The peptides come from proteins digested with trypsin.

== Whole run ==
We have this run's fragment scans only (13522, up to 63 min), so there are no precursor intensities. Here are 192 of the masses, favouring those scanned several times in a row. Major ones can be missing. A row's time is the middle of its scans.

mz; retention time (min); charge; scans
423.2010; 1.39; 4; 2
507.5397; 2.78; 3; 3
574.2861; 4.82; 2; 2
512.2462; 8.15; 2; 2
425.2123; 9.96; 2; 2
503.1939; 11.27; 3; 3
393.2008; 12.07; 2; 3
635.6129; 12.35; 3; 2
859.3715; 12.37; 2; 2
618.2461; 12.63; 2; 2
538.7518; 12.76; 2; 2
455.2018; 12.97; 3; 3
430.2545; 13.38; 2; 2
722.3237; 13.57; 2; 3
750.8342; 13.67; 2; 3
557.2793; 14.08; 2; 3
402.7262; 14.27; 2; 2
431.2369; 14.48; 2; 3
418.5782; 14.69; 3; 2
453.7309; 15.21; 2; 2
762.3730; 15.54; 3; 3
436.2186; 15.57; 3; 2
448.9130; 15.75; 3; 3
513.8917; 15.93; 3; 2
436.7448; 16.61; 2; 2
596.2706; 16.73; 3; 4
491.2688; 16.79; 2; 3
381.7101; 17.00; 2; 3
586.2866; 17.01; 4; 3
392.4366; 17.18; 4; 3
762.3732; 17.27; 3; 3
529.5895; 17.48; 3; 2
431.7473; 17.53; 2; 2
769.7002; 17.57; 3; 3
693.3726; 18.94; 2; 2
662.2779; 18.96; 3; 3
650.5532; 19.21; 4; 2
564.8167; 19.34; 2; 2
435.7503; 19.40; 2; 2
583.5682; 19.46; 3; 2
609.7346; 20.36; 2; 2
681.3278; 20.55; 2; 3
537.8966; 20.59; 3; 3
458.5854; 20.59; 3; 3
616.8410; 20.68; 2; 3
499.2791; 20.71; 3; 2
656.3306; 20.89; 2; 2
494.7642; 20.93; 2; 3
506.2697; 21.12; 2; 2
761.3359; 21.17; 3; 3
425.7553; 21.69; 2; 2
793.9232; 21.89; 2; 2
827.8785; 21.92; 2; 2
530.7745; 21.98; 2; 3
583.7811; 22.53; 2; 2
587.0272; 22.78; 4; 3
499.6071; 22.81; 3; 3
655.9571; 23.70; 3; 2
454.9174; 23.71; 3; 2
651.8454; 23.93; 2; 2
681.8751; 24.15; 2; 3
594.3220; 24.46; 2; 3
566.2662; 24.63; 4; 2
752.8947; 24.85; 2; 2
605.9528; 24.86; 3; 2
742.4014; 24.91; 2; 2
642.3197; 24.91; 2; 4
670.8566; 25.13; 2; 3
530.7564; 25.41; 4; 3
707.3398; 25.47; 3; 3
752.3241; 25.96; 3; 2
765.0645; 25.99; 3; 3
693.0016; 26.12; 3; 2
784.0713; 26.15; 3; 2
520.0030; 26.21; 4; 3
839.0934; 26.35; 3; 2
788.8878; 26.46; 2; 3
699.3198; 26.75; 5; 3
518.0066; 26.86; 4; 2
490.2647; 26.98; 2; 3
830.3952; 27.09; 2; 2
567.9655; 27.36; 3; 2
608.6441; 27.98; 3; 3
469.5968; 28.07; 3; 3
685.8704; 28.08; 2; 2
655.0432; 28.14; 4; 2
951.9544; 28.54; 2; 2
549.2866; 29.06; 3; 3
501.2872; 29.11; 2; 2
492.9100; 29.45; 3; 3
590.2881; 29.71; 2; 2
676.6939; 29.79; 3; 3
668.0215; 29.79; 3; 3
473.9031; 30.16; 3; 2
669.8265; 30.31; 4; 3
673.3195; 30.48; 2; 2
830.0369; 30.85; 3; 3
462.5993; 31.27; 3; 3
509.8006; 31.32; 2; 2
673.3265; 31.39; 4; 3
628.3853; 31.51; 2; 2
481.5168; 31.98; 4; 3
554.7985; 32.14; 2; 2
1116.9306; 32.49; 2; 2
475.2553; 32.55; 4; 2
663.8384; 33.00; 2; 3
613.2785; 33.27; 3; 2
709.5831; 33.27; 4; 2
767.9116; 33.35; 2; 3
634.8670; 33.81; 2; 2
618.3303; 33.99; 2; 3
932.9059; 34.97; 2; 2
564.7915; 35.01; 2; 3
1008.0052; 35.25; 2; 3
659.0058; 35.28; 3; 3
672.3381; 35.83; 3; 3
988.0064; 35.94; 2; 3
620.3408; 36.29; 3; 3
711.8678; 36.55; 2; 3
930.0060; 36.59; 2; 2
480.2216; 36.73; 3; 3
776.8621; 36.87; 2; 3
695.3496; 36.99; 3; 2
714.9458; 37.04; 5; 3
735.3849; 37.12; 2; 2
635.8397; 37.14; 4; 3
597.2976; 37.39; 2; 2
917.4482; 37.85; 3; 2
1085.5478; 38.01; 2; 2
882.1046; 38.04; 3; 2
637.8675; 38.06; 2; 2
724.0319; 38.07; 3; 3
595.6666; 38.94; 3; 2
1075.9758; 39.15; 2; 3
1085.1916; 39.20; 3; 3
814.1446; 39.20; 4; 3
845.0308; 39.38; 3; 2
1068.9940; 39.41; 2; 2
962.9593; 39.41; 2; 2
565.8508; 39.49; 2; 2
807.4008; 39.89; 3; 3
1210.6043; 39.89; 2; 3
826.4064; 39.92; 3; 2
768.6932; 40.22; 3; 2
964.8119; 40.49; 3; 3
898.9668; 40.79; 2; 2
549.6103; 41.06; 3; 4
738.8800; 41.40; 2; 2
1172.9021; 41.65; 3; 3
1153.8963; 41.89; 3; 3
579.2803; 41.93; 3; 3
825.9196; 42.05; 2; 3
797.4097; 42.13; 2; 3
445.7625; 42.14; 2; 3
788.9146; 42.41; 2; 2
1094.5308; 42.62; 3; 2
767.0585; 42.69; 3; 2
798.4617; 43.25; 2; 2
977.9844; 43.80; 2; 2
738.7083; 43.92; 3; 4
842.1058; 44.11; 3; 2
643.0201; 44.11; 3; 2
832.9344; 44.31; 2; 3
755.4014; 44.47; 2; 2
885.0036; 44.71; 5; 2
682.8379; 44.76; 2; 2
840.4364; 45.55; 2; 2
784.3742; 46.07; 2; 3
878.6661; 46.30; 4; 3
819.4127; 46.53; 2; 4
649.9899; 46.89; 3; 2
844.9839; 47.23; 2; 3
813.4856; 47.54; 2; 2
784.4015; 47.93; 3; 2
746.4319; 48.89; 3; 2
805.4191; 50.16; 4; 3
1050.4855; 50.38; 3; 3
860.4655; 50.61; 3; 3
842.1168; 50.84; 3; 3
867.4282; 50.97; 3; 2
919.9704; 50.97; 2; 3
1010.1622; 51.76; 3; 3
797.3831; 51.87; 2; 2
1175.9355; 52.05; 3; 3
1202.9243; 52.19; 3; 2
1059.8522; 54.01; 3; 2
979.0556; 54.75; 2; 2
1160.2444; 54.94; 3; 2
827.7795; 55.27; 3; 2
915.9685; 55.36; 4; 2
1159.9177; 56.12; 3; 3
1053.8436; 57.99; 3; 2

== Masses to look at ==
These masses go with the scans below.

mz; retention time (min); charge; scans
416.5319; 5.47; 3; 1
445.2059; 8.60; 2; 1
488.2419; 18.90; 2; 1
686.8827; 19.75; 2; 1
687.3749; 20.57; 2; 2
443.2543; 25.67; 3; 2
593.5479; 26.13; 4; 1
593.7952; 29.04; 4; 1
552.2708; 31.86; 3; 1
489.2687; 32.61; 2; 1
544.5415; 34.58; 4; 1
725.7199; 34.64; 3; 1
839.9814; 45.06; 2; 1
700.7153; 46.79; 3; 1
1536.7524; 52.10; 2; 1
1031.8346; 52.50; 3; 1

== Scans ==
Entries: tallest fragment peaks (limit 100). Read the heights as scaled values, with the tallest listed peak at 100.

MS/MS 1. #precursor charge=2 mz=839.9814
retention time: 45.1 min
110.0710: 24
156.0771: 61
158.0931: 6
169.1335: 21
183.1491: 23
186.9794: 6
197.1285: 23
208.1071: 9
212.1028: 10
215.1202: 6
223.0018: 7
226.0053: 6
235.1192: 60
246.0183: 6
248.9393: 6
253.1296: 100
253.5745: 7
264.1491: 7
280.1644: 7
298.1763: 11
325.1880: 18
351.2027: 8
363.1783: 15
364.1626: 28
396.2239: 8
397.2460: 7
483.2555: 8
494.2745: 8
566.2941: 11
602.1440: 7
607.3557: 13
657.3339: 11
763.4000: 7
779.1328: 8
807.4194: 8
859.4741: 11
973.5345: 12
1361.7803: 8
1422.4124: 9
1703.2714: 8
Candidate: VPLSANTYLLLIQPH
Estimated confidence: 0.90
Assigned peaks: [(110.0710, "immonium H"), (156.0771, "y1"), (169.1335, "a2"), (197.1285, "b2"), (235.1192, "y2-18"), (253.1296, "y2"), (280.1644, "PLS-18 internal"), (298.1763, "PLS internal"), (363.1783, "y3-18"), (364.1626, "y3-17"), (397.2460, "b4"), (483.2555, "PLSAN internal"), (494.2745, "y4"), (607.3557, "y5")]

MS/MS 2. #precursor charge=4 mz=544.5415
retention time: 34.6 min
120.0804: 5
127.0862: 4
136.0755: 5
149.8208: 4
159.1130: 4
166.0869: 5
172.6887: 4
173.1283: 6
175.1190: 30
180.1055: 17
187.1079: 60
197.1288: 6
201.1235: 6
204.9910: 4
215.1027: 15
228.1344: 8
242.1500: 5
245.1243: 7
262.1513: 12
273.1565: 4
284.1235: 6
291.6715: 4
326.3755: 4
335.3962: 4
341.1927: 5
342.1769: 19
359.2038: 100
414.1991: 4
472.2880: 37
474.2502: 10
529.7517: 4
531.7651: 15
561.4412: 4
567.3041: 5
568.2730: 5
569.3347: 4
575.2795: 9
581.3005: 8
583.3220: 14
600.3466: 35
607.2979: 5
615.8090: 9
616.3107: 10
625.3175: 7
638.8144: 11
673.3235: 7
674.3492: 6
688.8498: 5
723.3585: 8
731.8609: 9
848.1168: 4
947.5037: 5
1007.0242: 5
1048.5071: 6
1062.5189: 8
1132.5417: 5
Candidate: DVPDHKELNLDVSIQLPSR
Estimated confidence: 0.99
Assigned peaks: [(173.1283, "SI-28 internal"), (175.1190, "y1"), (180.1055, "y3^2+"), (187.1079, "a2"), (197.1288, "VP internal"), (201.1235, "SI internal"), (215.1027, "b2"), (228.1344, "y4-17^2+"), (242.1500, "IQ internal"), (245.1243, "y2-17"), (262.1513, "y2"), (291.6715, "y5-18^2+"), (341.1927, "y3-18"), (342.1769, "y3-17"), (359.2038, "y3"), (472.2880, "y4"), (581.3005, "b10^2+"), (583.3220, "y5-17"), (600.3466, "y5"), (638.8144, "b11^2+"), (731.8609, "b13^2+"), (1048.5071, "b9")]

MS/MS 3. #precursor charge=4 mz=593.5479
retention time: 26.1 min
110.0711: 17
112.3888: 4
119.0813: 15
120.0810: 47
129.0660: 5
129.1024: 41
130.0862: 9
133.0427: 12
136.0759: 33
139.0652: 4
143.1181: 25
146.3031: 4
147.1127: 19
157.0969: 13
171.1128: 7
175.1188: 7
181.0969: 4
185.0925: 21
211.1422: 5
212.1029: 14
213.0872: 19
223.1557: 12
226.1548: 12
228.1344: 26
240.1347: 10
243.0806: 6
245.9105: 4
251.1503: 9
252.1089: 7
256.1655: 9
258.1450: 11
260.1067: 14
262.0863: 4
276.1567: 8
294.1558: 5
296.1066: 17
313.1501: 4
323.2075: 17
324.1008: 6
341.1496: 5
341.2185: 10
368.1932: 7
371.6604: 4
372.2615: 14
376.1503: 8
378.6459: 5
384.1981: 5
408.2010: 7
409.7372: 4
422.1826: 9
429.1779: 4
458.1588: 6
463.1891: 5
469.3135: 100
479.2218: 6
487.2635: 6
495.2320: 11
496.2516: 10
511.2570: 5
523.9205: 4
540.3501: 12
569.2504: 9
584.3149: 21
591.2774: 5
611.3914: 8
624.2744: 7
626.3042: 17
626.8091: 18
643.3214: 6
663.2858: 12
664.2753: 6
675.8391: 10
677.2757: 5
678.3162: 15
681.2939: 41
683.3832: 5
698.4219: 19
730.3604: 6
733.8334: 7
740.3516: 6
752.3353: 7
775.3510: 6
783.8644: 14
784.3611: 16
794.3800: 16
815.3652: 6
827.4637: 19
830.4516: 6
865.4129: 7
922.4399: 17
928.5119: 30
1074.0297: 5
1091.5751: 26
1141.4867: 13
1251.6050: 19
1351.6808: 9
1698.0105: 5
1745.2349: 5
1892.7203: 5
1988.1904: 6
Candidate: GVHNSEGLAGVVC(+57.02)YTESAAPPKK
Estimated confidence: 0.99
Assigned peaks: [(110.0711, "immonium H"), (129.0660, "AG internal"), (129.1024, "a2"), (130.0862, "y1-17"), (133.0427, "immonium C(cam)"), (136.0759, "immonium Y"), (143.1181, "GL-28 internal"), (147.1127, "y1"), (157.0969, "b2"), (171.1128, "GL internal"), (226.1548, "PK internal"), (228.1344, "AGV internal"), (240.1347, "AAP internal"), (252.1089, "HN internal"), (256.1655, "GVV internal"), (260.1067, "VC(+57.02) internal"), (294.1558, "b3"), (296.1066, "C(+57.02)Y-28 internal"), (323.2075, "PPK internal"), (324.1008, "C(+57.02)Y internal"), (341.1496, "b7^2+"), (341.2185, "LAGV internal"), (372.2615, "y3"), (408.2010, "b4"), (469.3135, "y4"), (495.2320, "b5"), (511.2570, "b11^2+"), (540.3501, "y5"), (611.3914, "y6"), (624.2744, "b6"), (626.3042, "y11^2+"), (626.8091, "y11^2+ isotope"), (663.2858, "b7-18"), (664.2753, "b7-17"), (675.8391, "y12^2+"), (681.2939, "b7"), (698.4219, "y7"), (794.3800, "b8"), (827.4637, "y8"), (865.4129, "b9"), (922.4399, "b10"), (928.5119, "y9"), (1091.5751, "y10"), (1251.6050, "y11")]

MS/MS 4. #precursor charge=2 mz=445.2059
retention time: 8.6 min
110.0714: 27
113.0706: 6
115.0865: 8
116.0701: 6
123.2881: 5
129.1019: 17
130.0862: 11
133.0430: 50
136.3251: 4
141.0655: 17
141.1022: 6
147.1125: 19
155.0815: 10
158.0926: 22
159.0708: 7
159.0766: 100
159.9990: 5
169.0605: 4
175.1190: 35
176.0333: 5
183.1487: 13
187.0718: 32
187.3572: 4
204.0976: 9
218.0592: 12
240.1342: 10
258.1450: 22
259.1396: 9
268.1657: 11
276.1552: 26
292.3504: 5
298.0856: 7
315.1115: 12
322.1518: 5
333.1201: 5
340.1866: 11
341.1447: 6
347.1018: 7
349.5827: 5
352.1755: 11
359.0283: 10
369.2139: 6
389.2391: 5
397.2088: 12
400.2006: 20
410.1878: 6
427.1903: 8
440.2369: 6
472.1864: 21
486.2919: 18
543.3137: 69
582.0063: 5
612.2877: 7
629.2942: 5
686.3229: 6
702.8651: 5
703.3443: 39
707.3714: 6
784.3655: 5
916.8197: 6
Candidate: DAC(+57.02)GPLEK
Estimated confidence: 0.99
Assigned peaks: [(129.1019, "y1-18"), (130.0862, "y1-17"), (133.0430, "immonium C(cam)"), (147.1125, "y1"), (155.0815, "GP internal"), (159.0766, "a2"), (169.0605, "b2-18"), (187.0718, "b2"), (218.0592, "C(+57.02)G internal"), (258.1450, "y2-18"), (268.1657, "GPL internal"), (276.1552, "y2"), (315.1115, "C(+57.02)GP internal"), (340.1866, "PLE internal"), (347.1018, "b3"), (352.1755, "y6^2+"), (389.2391, "y3"), (397.2088, "GPLE internal"), (486.2919, "y4"), (543.3137, "y5"), (686.3229, "y6-17"), (703.3443, "y6")]

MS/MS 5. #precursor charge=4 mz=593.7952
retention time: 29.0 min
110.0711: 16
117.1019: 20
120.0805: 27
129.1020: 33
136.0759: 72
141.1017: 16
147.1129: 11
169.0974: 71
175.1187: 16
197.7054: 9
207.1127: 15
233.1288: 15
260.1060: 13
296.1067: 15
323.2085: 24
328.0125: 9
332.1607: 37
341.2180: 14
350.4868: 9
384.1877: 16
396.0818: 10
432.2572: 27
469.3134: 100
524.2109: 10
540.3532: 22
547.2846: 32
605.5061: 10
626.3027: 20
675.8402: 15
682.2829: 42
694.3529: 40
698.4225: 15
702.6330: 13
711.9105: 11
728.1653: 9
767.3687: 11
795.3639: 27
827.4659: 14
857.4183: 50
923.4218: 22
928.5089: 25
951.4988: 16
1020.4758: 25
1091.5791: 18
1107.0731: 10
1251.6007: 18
Compared with scan 3, this peptide measures about 0.99 Da heavier. Shared peaks include that scan's y5, y7, y8, y9, y10, y11, y11^2+ and y12^2+. Moved by the same mass: scan 3's b7 to 682.2829, b8 to 795.3639, b10 to 923.4218.
Candidate: GVHN(+0.98)SEGLAGVVC(+57.02)YTESAAPPKK
Estimated confidence: 0.90
Assigned peaks: [(110.0711, "immonium H"), (129.1020, "a2"), (136.0759, "immonium Y"), (141.1017, "AP-28 internal"), (147.1129, "y1"), (169.0974, "AP internal"), (260.1060, "VC(+57.02) internal"), (323.2085, "PPK internal"), (341.2180, "LAGV internal"), (469.3134, "y4"), (540.3532, "y5"), (626.3027, "y11^2+"), (675.8402, "y12^2+"), (682.2829, "b7"), (698.4225, "y7"), (767.3687, "a8"), (795.3639, "b8"), (827.4659, "y8"), (923.4218, "b10"), (928.5089, "y9"), (1091.5791, "y10"), (1251.6007, "y11")]

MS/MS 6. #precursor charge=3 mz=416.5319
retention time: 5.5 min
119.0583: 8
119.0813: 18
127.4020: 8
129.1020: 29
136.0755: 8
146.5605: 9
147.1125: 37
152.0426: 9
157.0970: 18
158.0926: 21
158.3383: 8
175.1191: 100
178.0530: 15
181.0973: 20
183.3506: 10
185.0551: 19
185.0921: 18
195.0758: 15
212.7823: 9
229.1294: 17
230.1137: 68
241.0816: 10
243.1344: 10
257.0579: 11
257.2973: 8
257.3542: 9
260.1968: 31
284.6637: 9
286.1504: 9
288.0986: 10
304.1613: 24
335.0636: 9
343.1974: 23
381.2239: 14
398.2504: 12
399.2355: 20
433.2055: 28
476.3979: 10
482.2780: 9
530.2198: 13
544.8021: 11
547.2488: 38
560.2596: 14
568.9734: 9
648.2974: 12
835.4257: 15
Candidate: TQIEQTNEER
Estimated confidence: 0.99
Assigned peaks: [(158.0926, "y1-17"), (175.1191, "y1"), (230.1137, "b2"), (243.1344, "IE internal"), (286.1504, "y2-18"), (304.1613, "y2"), (343.1974, "b3"), (433.2055, "y3"), (530.2198, "y4-17"), (547.2488, "y4"), (648.2974, "y5")]

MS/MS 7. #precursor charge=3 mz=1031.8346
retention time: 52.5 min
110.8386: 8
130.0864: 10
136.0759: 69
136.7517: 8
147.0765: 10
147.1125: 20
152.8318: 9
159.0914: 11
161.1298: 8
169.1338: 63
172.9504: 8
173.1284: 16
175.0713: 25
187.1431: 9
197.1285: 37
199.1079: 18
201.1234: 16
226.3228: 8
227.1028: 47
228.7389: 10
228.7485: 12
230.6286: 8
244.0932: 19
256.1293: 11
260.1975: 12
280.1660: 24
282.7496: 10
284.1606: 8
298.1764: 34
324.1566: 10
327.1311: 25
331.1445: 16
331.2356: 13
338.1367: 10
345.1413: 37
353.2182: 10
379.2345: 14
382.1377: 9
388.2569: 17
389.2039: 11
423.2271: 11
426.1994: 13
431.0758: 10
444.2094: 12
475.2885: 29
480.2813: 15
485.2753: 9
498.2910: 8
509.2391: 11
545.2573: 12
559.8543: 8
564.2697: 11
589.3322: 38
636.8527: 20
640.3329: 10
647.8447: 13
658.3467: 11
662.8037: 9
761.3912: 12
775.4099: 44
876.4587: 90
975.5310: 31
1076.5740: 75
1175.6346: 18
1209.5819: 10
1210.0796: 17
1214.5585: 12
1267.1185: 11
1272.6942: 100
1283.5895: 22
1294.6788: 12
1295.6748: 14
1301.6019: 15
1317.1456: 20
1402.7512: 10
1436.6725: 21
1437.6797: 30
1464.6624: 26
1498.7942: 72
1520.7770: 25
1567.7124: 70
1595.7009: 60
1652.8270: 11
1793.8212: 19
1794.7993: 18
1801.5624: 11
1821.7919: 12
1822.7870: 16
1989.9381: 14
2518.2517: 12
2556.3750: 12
Candidate: no reliable match

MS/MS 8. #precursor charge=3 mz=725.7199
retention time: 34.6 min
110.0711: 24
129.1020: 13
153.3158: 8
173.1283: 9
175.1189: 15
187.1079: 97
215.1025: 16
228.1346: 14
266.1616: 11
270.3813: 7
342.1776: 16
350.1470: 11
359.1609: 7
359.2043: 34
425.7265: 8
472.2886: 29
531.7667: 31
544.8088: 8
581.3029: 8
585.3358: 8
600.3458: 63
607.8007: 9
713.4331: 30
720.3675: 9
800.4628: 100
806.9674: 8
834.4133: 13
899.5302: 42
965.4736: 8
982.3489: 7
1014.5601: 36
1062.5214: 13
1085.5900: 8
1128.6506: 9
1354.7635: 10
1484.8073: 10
Same neutral mass as scan 2, in a different charge state and at about the same time. Recurring here: scan 2's b2, b10^2+, y1, y3, y4 and y5.
Candidate: DVPDHKELNLDVSIQLPSR
Estimated confidence: 0.99
Assigned peaks: [(110.0711, "immonium H"), (175.1189, "y1"), (187.1079, "a2"), (215.1025, "b2"), (228.1346, "y4-17^2+"), (266.1616, "HK internal"), (342.1776, "y3-17"), (350.1470, "PDH internal"), (359.2043, "y3"), (472.2886, "y4"), (581.3029, "b10^2+"), (600.3458, "y5"), (713.4331, "y6"), (720.3675, "PDHKEL internal"), (800.4628, "y7"), (899.5302, "y8"), (1014.5601, "y9"), (1354.7635, "y12")]

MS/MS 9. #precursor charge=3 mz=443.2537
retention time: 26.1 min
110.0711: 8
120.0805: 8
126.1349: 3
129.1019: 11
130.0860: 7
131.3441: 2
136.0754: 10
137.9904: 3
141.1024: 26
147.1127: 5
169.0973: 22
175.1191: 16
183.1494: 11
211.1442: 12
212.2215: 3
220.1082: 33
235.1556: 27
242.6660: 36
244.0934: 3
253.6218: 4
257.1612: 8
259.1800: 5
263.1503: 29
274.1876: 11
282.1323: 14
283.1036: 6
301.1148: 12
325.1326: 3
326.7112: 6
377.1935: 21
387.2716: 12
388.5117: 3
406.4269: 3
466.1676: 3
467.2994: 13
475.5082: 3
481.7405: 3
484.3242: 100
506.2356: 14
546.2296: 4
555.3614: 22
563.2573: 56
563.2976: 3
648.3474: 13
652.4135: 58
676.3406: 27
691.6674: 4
Candidate: (+26.02)-VHNEGLPAPIVR
Estimated confidence: 0.90
Assigned peaks: [(110.0711, "immonium H"), (141.1024, "PA-28 internal"), (169.0973, "PA internal"), (175.1191, "y1"), (183.1494, "LP-28 internal"), (211.1442, "LP internal"), (235.1556, "a2"), (242.6660, "y4^2+"), (244.0934, "NE internal"), (253.6218, "b4^2+"), (257.1612, "y2-17"), (263.1503, "b2"), (274.1876, "y2"), (282.1323, "b5^2+"), (283.1036, "NEG-18 internal"), (301.1148, "NEG internal"), (326.7112, "y6^2+"), (377.1935, "b3"), (387.2716, "y3"), (467.2994, "y4-17"), (484.3242, "y4"), (506.2356, "b4"), (546.2296, "b5-17"), (555.3614, "y5"), (563.2573, "b5"), (648.3474, "a6"), (652.4135, "y6"), (676.3406, "b6")]

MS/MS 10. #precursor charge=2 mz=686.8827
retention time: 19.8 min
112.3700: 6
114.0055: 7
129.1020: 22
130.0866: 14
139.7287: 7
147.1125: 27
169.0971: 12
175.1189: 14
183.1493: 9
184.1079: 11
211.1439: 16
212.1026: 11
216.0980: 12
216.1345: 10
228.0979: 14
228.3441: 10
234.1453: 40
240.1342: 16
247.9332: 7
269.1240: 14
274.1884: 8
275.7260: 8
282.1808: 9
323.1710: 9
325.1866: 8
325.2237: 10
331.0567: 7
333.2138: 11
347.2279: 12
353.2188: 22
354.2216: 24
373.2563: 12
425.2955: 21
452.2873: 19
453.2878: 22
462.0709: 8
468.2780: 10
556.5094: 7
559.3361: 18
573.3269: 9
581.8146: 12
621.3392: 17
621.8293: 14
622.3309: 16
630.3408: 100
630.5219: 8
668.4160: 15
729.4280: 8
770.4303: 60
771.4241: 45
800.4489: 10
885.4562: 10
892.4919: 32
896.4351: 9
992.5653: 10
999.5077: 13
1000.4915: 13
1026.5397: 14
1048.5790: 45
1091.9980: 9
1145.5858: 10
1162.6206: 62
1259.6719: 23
Candidate: IPNGVYRPELSK
Estimated confidence: 0.99
Assigned peaks: [(129.1020, "y1-18"), (130.0866, "y1-17"), (147.1125, "y1"), (183.1493, "a2"), (184.1079, "PN-28 internal"), (211.1439, "b2"), (212.1026, "PN internal"), (216.1345, "y2-18"), (234.1453, "y2"), (269.1240, "PNG internal"), (325.1866, "b3"), (347.2279, "y3"), (573.3269, "y5"), (581.8146, "y10^2+"), (621.3392, "y11-18^2+"), (621.8293, "y11-17^2+"), (622.3309, "y11-17^2+ isotope"), (630.3408, "y11^2+"), (729.4280, "y6"), (800.4489, "b7"), (892.4919, "y7"), (1026.5397, "b9"), (1048.5790, "y9"), (1145.5858, "y10-17"), (1162.6206, "y10"), (1259.6719, "y11")]
Apparently also in the isolation window: GTSQNDPNWVVR, charge 2, m/z 686.83; its peaks: y1 175.1189, y2 274.1884, y3 373.2563, y4 559.3361, y6 770.4303, y7 885.4562, y8 999.5077

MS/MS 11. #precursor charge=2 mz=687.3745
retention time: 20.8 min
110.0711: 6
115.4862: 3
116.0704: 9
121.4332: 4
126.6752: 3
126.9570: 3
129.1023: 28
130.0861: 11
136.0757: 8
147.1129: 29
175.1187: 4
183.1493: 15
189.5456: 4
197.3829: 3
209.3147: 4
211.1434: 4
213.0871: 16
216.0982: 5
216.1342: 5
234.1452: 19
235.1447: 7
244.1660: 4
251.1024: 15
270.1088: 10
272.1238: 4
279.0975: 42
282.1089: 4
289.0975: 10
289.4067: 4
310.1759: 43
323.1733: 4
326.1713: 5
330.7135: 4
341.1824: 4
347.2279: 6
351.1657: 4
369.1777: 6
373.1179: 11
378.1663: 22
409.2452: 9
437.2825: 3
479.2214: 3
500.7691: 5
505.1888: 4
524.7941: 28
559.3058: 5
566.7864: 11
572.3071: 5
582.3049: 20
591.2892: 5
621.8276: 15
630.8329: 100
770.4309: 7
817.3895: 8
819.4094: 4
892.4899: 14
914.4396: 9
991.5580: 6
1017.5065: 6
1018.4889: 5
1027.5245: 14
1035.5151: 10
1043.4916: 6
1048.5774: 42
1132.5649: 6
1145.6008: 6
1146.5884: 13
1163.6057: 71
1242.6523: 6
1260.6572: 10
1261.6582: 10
Relative to scan 10, this peptide measures about 0.98 Da heavier. Shared peaks include scan 10's b2, y1, y2, y3, y7 and y9. Shifted by that mass, divided by the ion's charge: scan 10's b3 to 326.1713, b9 to 1027.5245, y10 to 1163.6057, y10^2+ to 582.3049, y11 to 1260.6572.
Candidate: IPN(+0.98)GVYRPELSK
Estimated confidence: 0.99
Assigned peaks: [(129.1023, "y1-18"), (130.0861, "y1-17"), (136.0757, "immonium Y"), (147.1129, "y1"), (183.1493, "a2"), (211.1434, "b2"), (213.0871, "PN(+0.98) internal"), (216.1342, "y2-18"), (234.1452, "y2"), (270.1088, "PN(+0.98)G internal"), (272.1238, "N(+0.98)GV internal"), (326.1713, "b3"), (347.2279, "y3"), (369.1777, "PN(+0.98)GV internal"), (524.7941, "y9^2+"), (582.3049, "y10^2+"), (621.8276, "y11-18^2+"), (630.8329, "y11^2+"), (892.4899, "y7"), (991.5580, "y8"), (1027.5245, "b9"), (1048.5774, "y9"), (1145.6008, "y10-18"), (1146.5884, "y10-17"), (1163.6057, "y10"), (1242.6523, "y11-18"), (1260.6572, "y11"), (1261.6582, "y11 isotope")]

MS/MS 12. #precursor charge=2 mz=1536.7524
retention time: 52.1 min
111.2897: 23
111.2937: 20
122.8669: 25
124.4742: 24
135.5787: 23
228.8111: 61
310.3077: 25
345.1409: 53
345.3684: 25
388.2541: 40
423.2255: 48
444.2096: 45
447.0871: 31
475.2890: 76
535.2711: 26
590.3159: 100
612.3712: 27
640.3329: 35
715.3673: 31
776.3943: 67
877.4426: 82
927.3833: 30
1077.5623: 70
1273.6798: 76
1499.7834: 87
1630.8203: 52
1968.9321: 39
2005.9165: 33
Candidate: SSSTVTLGC(+57.02)LVSSYMPEPVTVTWN(+0.98)SGALK
Estimated confidence: 0.90
Assigned peaks: [(345.1409, "b4-18"), (388.2541, "y4"), (423.2255, "PEPV internal"), (444.2096, "b5-18"), (475.2890, "y5"), (590.3159, "y6"), (715.3673, "b8-18"), (776.3943, "y7"), (877.4426, "y8"), (1077.5623, "y10"), (1273.6798, "y12"), (1499.7834, "y14"), (1630.8203, "y15")]

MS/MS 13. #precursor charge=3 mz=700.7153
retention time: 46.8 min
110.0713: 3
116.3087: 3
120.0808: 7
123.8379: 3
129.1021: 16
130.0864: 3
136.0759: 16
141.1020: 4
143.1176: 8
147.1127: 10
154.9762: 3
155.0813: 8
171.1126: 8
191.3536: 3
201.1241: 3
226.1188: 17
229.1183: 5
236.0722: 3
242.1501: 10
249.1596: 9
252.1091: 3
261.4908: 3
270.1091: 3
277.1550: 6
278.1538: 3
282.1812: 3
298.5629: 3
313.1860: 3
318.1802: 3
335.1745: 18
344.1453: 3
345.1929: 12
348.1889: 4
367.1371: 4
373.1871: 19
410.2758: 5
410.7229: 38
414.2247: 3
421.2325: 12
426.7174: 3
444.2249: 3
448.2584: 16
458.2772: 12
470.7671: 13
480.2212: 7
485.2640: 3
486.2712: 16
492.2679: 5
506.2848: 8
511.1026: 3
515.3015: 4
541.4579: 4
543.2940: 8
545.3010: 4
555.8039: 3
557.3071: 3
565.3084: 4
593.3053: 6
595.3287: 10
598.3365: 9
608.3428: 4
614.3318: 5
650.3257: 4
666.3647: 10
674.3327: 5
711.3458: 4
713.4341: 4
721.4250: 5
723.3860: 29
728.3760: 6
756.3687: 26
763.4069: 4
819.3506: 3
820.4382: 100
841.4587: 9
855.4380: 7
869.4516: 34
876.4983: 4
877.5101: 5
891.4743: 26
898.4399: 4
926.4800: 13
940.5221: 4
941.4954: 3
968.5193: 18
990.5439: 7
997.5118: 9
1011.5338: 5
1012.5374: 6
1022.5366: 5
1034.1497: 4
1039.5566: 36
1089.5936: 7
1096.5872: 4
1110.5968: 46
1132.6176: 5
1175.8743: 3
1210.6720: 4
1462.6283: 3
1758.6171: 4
Candidate: LYLDHNLVAAVAPGAFLGMK
Estimated confidence: 0.99
Assigned peaks: [(110.0713, "immonium H"), (120.0808, "immonium F"), (129.1021, "y1-18"), (130.0864, "y1-17"), (136.0759, "immonium Y"), (143.1176, "VA-28 internal"), (147.1127, "y1"), (155.0813, "PG internal"), (171.1126, "VA internal"), (201.1241, "LD-28 internal"), (226.1188, "APG internal"), (229.1183, "LD internal"), (242.1501, "VAA internal"), (249.1596, "a2"), (252.1091, "HN internal"), (277.1550, "b2"), (278.1538, "y2"), (313.1860, "AAVA internal"), (318.1802, "FLG internal"), (335.1745, "y3"), (367.1371, "DHN internal"), (373.1871, "PGAF internal"), (410.7229, "y8^2+"), (426.7174, "b7-17^2+"), (448.2584, "y4"), (480.2212, "LDHN internal"), (486.2712, "PGAFL internal"), (543.2940, "PGAFLG internal"), (555.8039, "b10^2+"), (595.3287, "y5"), (666.3647, "y6"), (723.3860, "y7"), (728.3760, "a6"), (756.3687, "b6"), (820.4382, "y8"), (841.4587, "a7"), (869.4516, "b7"), (891.4743, "y9"), (940.5221, "a8"), (968.5193, "b8"), (990.5439, "y10"), (1022.5366, "b9-17"), (1039.5566, "b9"), (1110.5968, "b10"), (1132.6176, "y12")]

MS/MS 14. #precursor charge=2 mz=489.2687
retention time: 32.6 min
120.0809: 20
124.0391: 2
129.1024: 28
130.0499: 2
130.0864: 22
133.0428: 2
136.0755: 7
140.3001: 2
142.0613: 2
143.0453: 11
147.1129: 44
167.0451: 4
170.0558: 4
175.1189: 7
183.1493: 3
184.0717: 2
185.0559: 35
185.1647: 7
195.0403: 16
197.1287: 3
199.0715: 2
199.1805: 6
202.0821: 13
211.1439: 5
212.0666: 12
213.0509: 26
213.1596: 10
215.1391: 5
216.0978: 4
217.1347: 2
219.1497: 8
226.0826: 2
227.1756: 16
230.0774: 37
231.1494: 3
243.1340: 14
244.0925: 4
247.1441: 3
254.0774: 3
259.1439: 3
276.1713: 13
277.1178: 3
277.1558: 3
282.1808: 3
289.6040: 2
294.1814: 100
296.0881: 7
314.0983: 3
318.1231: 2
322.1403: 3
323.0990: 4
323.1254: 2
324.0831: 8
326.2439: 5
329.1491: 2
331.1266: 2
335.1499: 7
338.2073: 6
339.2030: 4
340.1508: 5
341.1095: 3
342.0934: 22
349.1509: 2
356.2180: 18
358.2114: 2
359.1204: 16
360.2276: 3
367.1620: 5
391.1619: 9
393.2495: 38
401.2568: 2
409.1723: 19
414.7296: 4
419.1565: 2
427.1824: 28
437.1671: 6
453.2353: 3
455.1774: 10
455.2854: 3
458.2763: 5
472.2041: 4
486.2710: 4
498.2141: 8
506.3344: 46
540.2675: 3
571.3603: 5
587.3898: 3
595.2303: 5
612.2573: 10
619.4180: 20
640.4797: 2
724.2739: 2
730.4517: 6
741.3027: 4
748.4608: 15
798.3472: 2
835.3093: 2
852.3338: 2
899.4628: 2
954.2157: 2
Candidate: DNELLVFK
Estimated confidence: 0.99
Assigned peaks: [(120.0809, "immonium F"), (129.1024, "y1-18"), (130.0864, "y1-17"), (147.1129, "y1"), (185.1647, "LV-28 internal"), (199.1805, "LL-28 internal"), (202.0821, "a2"), (212.0666, "b2-18"), (213.0509, "b2-17"), (213.1596, "LV internal"), (215.1391, "EL-28 internal"), (216.0978, "NE-28 internal"), (219.1497, "VF-28 internal"), (226.0826, "NE-18 internal"), (227.1756, "LL internal"), (230.0774, "b2"), (243.1340, "EL internal"), (244.0925, "NE internal"), (247.1441, "VF internal"), (276.1713, "y2-18"), (277.1558, "y2-17"), (294.1814, "y2"), (326.2439, "LLV internal"), (331.1266, "a3"), (338.2073, "ELL-18 internal"), (341.1095, "b3-18"), (342.0934, "b3-17"), (356.2180, "ELL internal"), (359.1204, "b3"), (360.2276, "LVF internal"), (393.2495, "y3"), (455.1774, "b4-17"), (455.2854, "ELLV internal"), (472.2041, "b4"), (506.3344, "y4"), (619.4180, "y5"), (730.4517, "y6-18"), (748.4608, "y6")]
Apparently also in the isolation window: FPLAGLEENYC(+57.02)R, charge 3, m/z 490.23; its peaks: y1 175.1189, y2 335.1499, b3 358.2114, b5 486.2710, y3 498.2141, y4 612.2573, y5 741.3027

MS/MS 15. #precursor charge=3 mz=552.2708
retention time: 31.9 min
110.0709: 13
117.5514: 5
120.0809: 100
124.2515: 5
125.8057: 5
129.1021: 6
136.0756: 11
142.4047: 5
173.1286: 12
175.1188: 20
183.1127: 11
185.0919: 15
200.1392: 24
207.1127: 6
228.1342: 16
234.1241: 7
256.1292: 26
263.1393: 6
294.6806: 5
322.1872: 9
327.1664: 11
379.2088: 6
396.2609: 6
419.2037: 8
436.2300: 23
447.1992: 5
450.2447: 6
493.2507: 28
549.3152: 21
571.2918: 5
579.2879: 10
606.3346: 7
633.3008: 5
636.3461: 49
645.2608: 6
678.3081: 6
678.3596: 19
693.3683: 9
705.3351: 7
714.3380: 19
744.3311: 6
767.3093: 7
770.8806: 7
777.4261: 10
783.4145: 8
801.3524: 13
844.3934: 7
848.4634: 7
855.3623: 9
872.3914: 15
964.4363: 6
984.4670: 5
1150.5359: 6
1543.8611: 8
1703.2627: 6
Candidate: NLYH(+57.02)SEAFSINFR
Estimated confidence: 0.50
Alternatives: NLYHSE(+57.02)AFSINFR (confidence 0.20)
The site of the modification is ambiguous.
Assigned peaks, taking the likeliest candidate: [(110.0709, "immonium H"), (120.0809, "immonium F"), (136.0756, "immonium Y"), (175.1188, "y1"), (200.1392, "a2"), (228.1342, "b2"), (322.1872, "y2"), (419.2037, "y3-17"), (436.2300, "y3"), (549.3152, "y4"), (636.3461, "y5"), (705.3351, "y11-18^2+"), (714.3380, "y11^2+"), (770.8806, "y12^2+"), (783.4145, "y6"), (801.3524, "b6"), (844.3934, "a7"), (855.3623, "b7-17"), (872.3914, "b7")]

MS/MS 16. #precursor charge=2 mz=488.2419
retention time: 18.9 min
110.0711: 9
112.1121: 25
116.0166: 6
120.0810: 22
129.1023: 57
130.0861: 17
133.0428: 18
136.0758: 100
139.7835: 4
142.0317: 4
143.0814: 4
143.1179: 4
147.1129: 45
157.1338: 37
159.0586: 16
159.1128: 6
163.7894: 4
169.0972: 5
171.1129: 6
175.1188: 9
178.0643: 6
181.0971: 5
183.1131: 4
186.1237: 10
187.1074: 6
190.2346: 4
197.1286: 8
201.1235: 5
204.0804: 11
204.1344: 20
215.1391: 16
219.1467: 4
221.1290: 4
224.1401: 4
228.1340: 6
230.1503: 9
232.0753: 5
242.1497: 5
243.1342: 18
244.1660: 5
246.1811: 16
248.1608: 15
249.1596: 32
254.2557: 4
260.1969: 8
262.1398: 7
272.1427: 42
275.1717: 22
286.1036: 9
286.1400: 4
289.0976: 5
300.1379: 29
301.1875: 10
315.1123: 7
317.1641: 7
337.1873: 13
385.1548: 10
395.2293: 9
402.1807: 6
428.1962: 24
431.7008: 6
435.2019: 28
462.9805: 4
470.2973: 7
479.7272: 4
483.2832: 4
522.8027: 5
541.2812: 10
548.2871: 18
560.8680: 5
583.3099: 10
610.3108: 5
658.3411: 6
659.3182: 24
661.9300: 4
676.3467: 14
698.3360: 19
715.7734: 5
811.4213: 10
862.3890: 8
Candidate: (+26.02)-LC(+57.02)QLC(+57.02)AGK
Estimated confidence: 0.90
Assigned peaks: [(112.1121, "a1"), (129.1023, "y1-18"), (130.0861, "y1-17"), (133.0428, "immonium C(cam)"), (147.1129, "y1"), (186.1237, "y2-18"), (187.1074, "y2-17"), (204.1344, "y2"), (272.1427, "a2"), (275.1717, "y3"), (289.0976, "C(+57.02)AG internal"), (300.1379, "b2"), (402.1807, "C(+57.02)QL internal"), (428.1962, "b3"), (435.2019, "y4"), (479.7272, "parent-17^2+"), (541.2812, "b4"), (548.2871, "y5"), (659.3182, "y6-17"), (676.3467, "y6")]

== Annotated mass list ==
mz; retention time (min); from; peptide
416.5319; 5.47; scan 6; TQIEQTNEER
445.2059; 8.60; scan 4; DAC(+57.02)GPLEK
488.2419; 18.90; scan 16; (+26.02)-LC(+57.02)QLC(+57.02)AGK
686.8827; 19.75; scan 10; IPNGVYRPELSK
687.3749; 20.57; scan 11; IPN(+0.98)GVYRPELSK
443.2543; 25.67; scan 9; (+26.02)-VHNEGLPAPIVR
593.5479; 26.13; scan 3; GVHNSEGLAGVVC(+57.02)YTESAAPPKK
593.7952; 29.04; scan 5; GVHN(+0.98)SEGLAGVVC(+57.02)YTESAAPPKK
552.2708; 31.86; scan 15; NLYH(+57.02)SEAFSINFR (uncertain)
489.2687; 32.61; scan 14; DNELLVFK
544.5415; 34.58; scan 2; DVPDHKELNLDVSIQLPSR
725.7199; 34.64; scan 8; DVPDHKELNLDVSIQLPSR
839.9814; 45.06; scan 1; VPLSANTYLLLIQPH
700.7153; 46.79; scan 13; LYLDHNLVAAVAPGAFLGMK
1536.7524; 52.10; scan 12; SSSTVTLGC(+57.02)LVSSYMPEPVTVTWN(+0.98)SGALK
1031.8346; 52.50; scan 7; unknown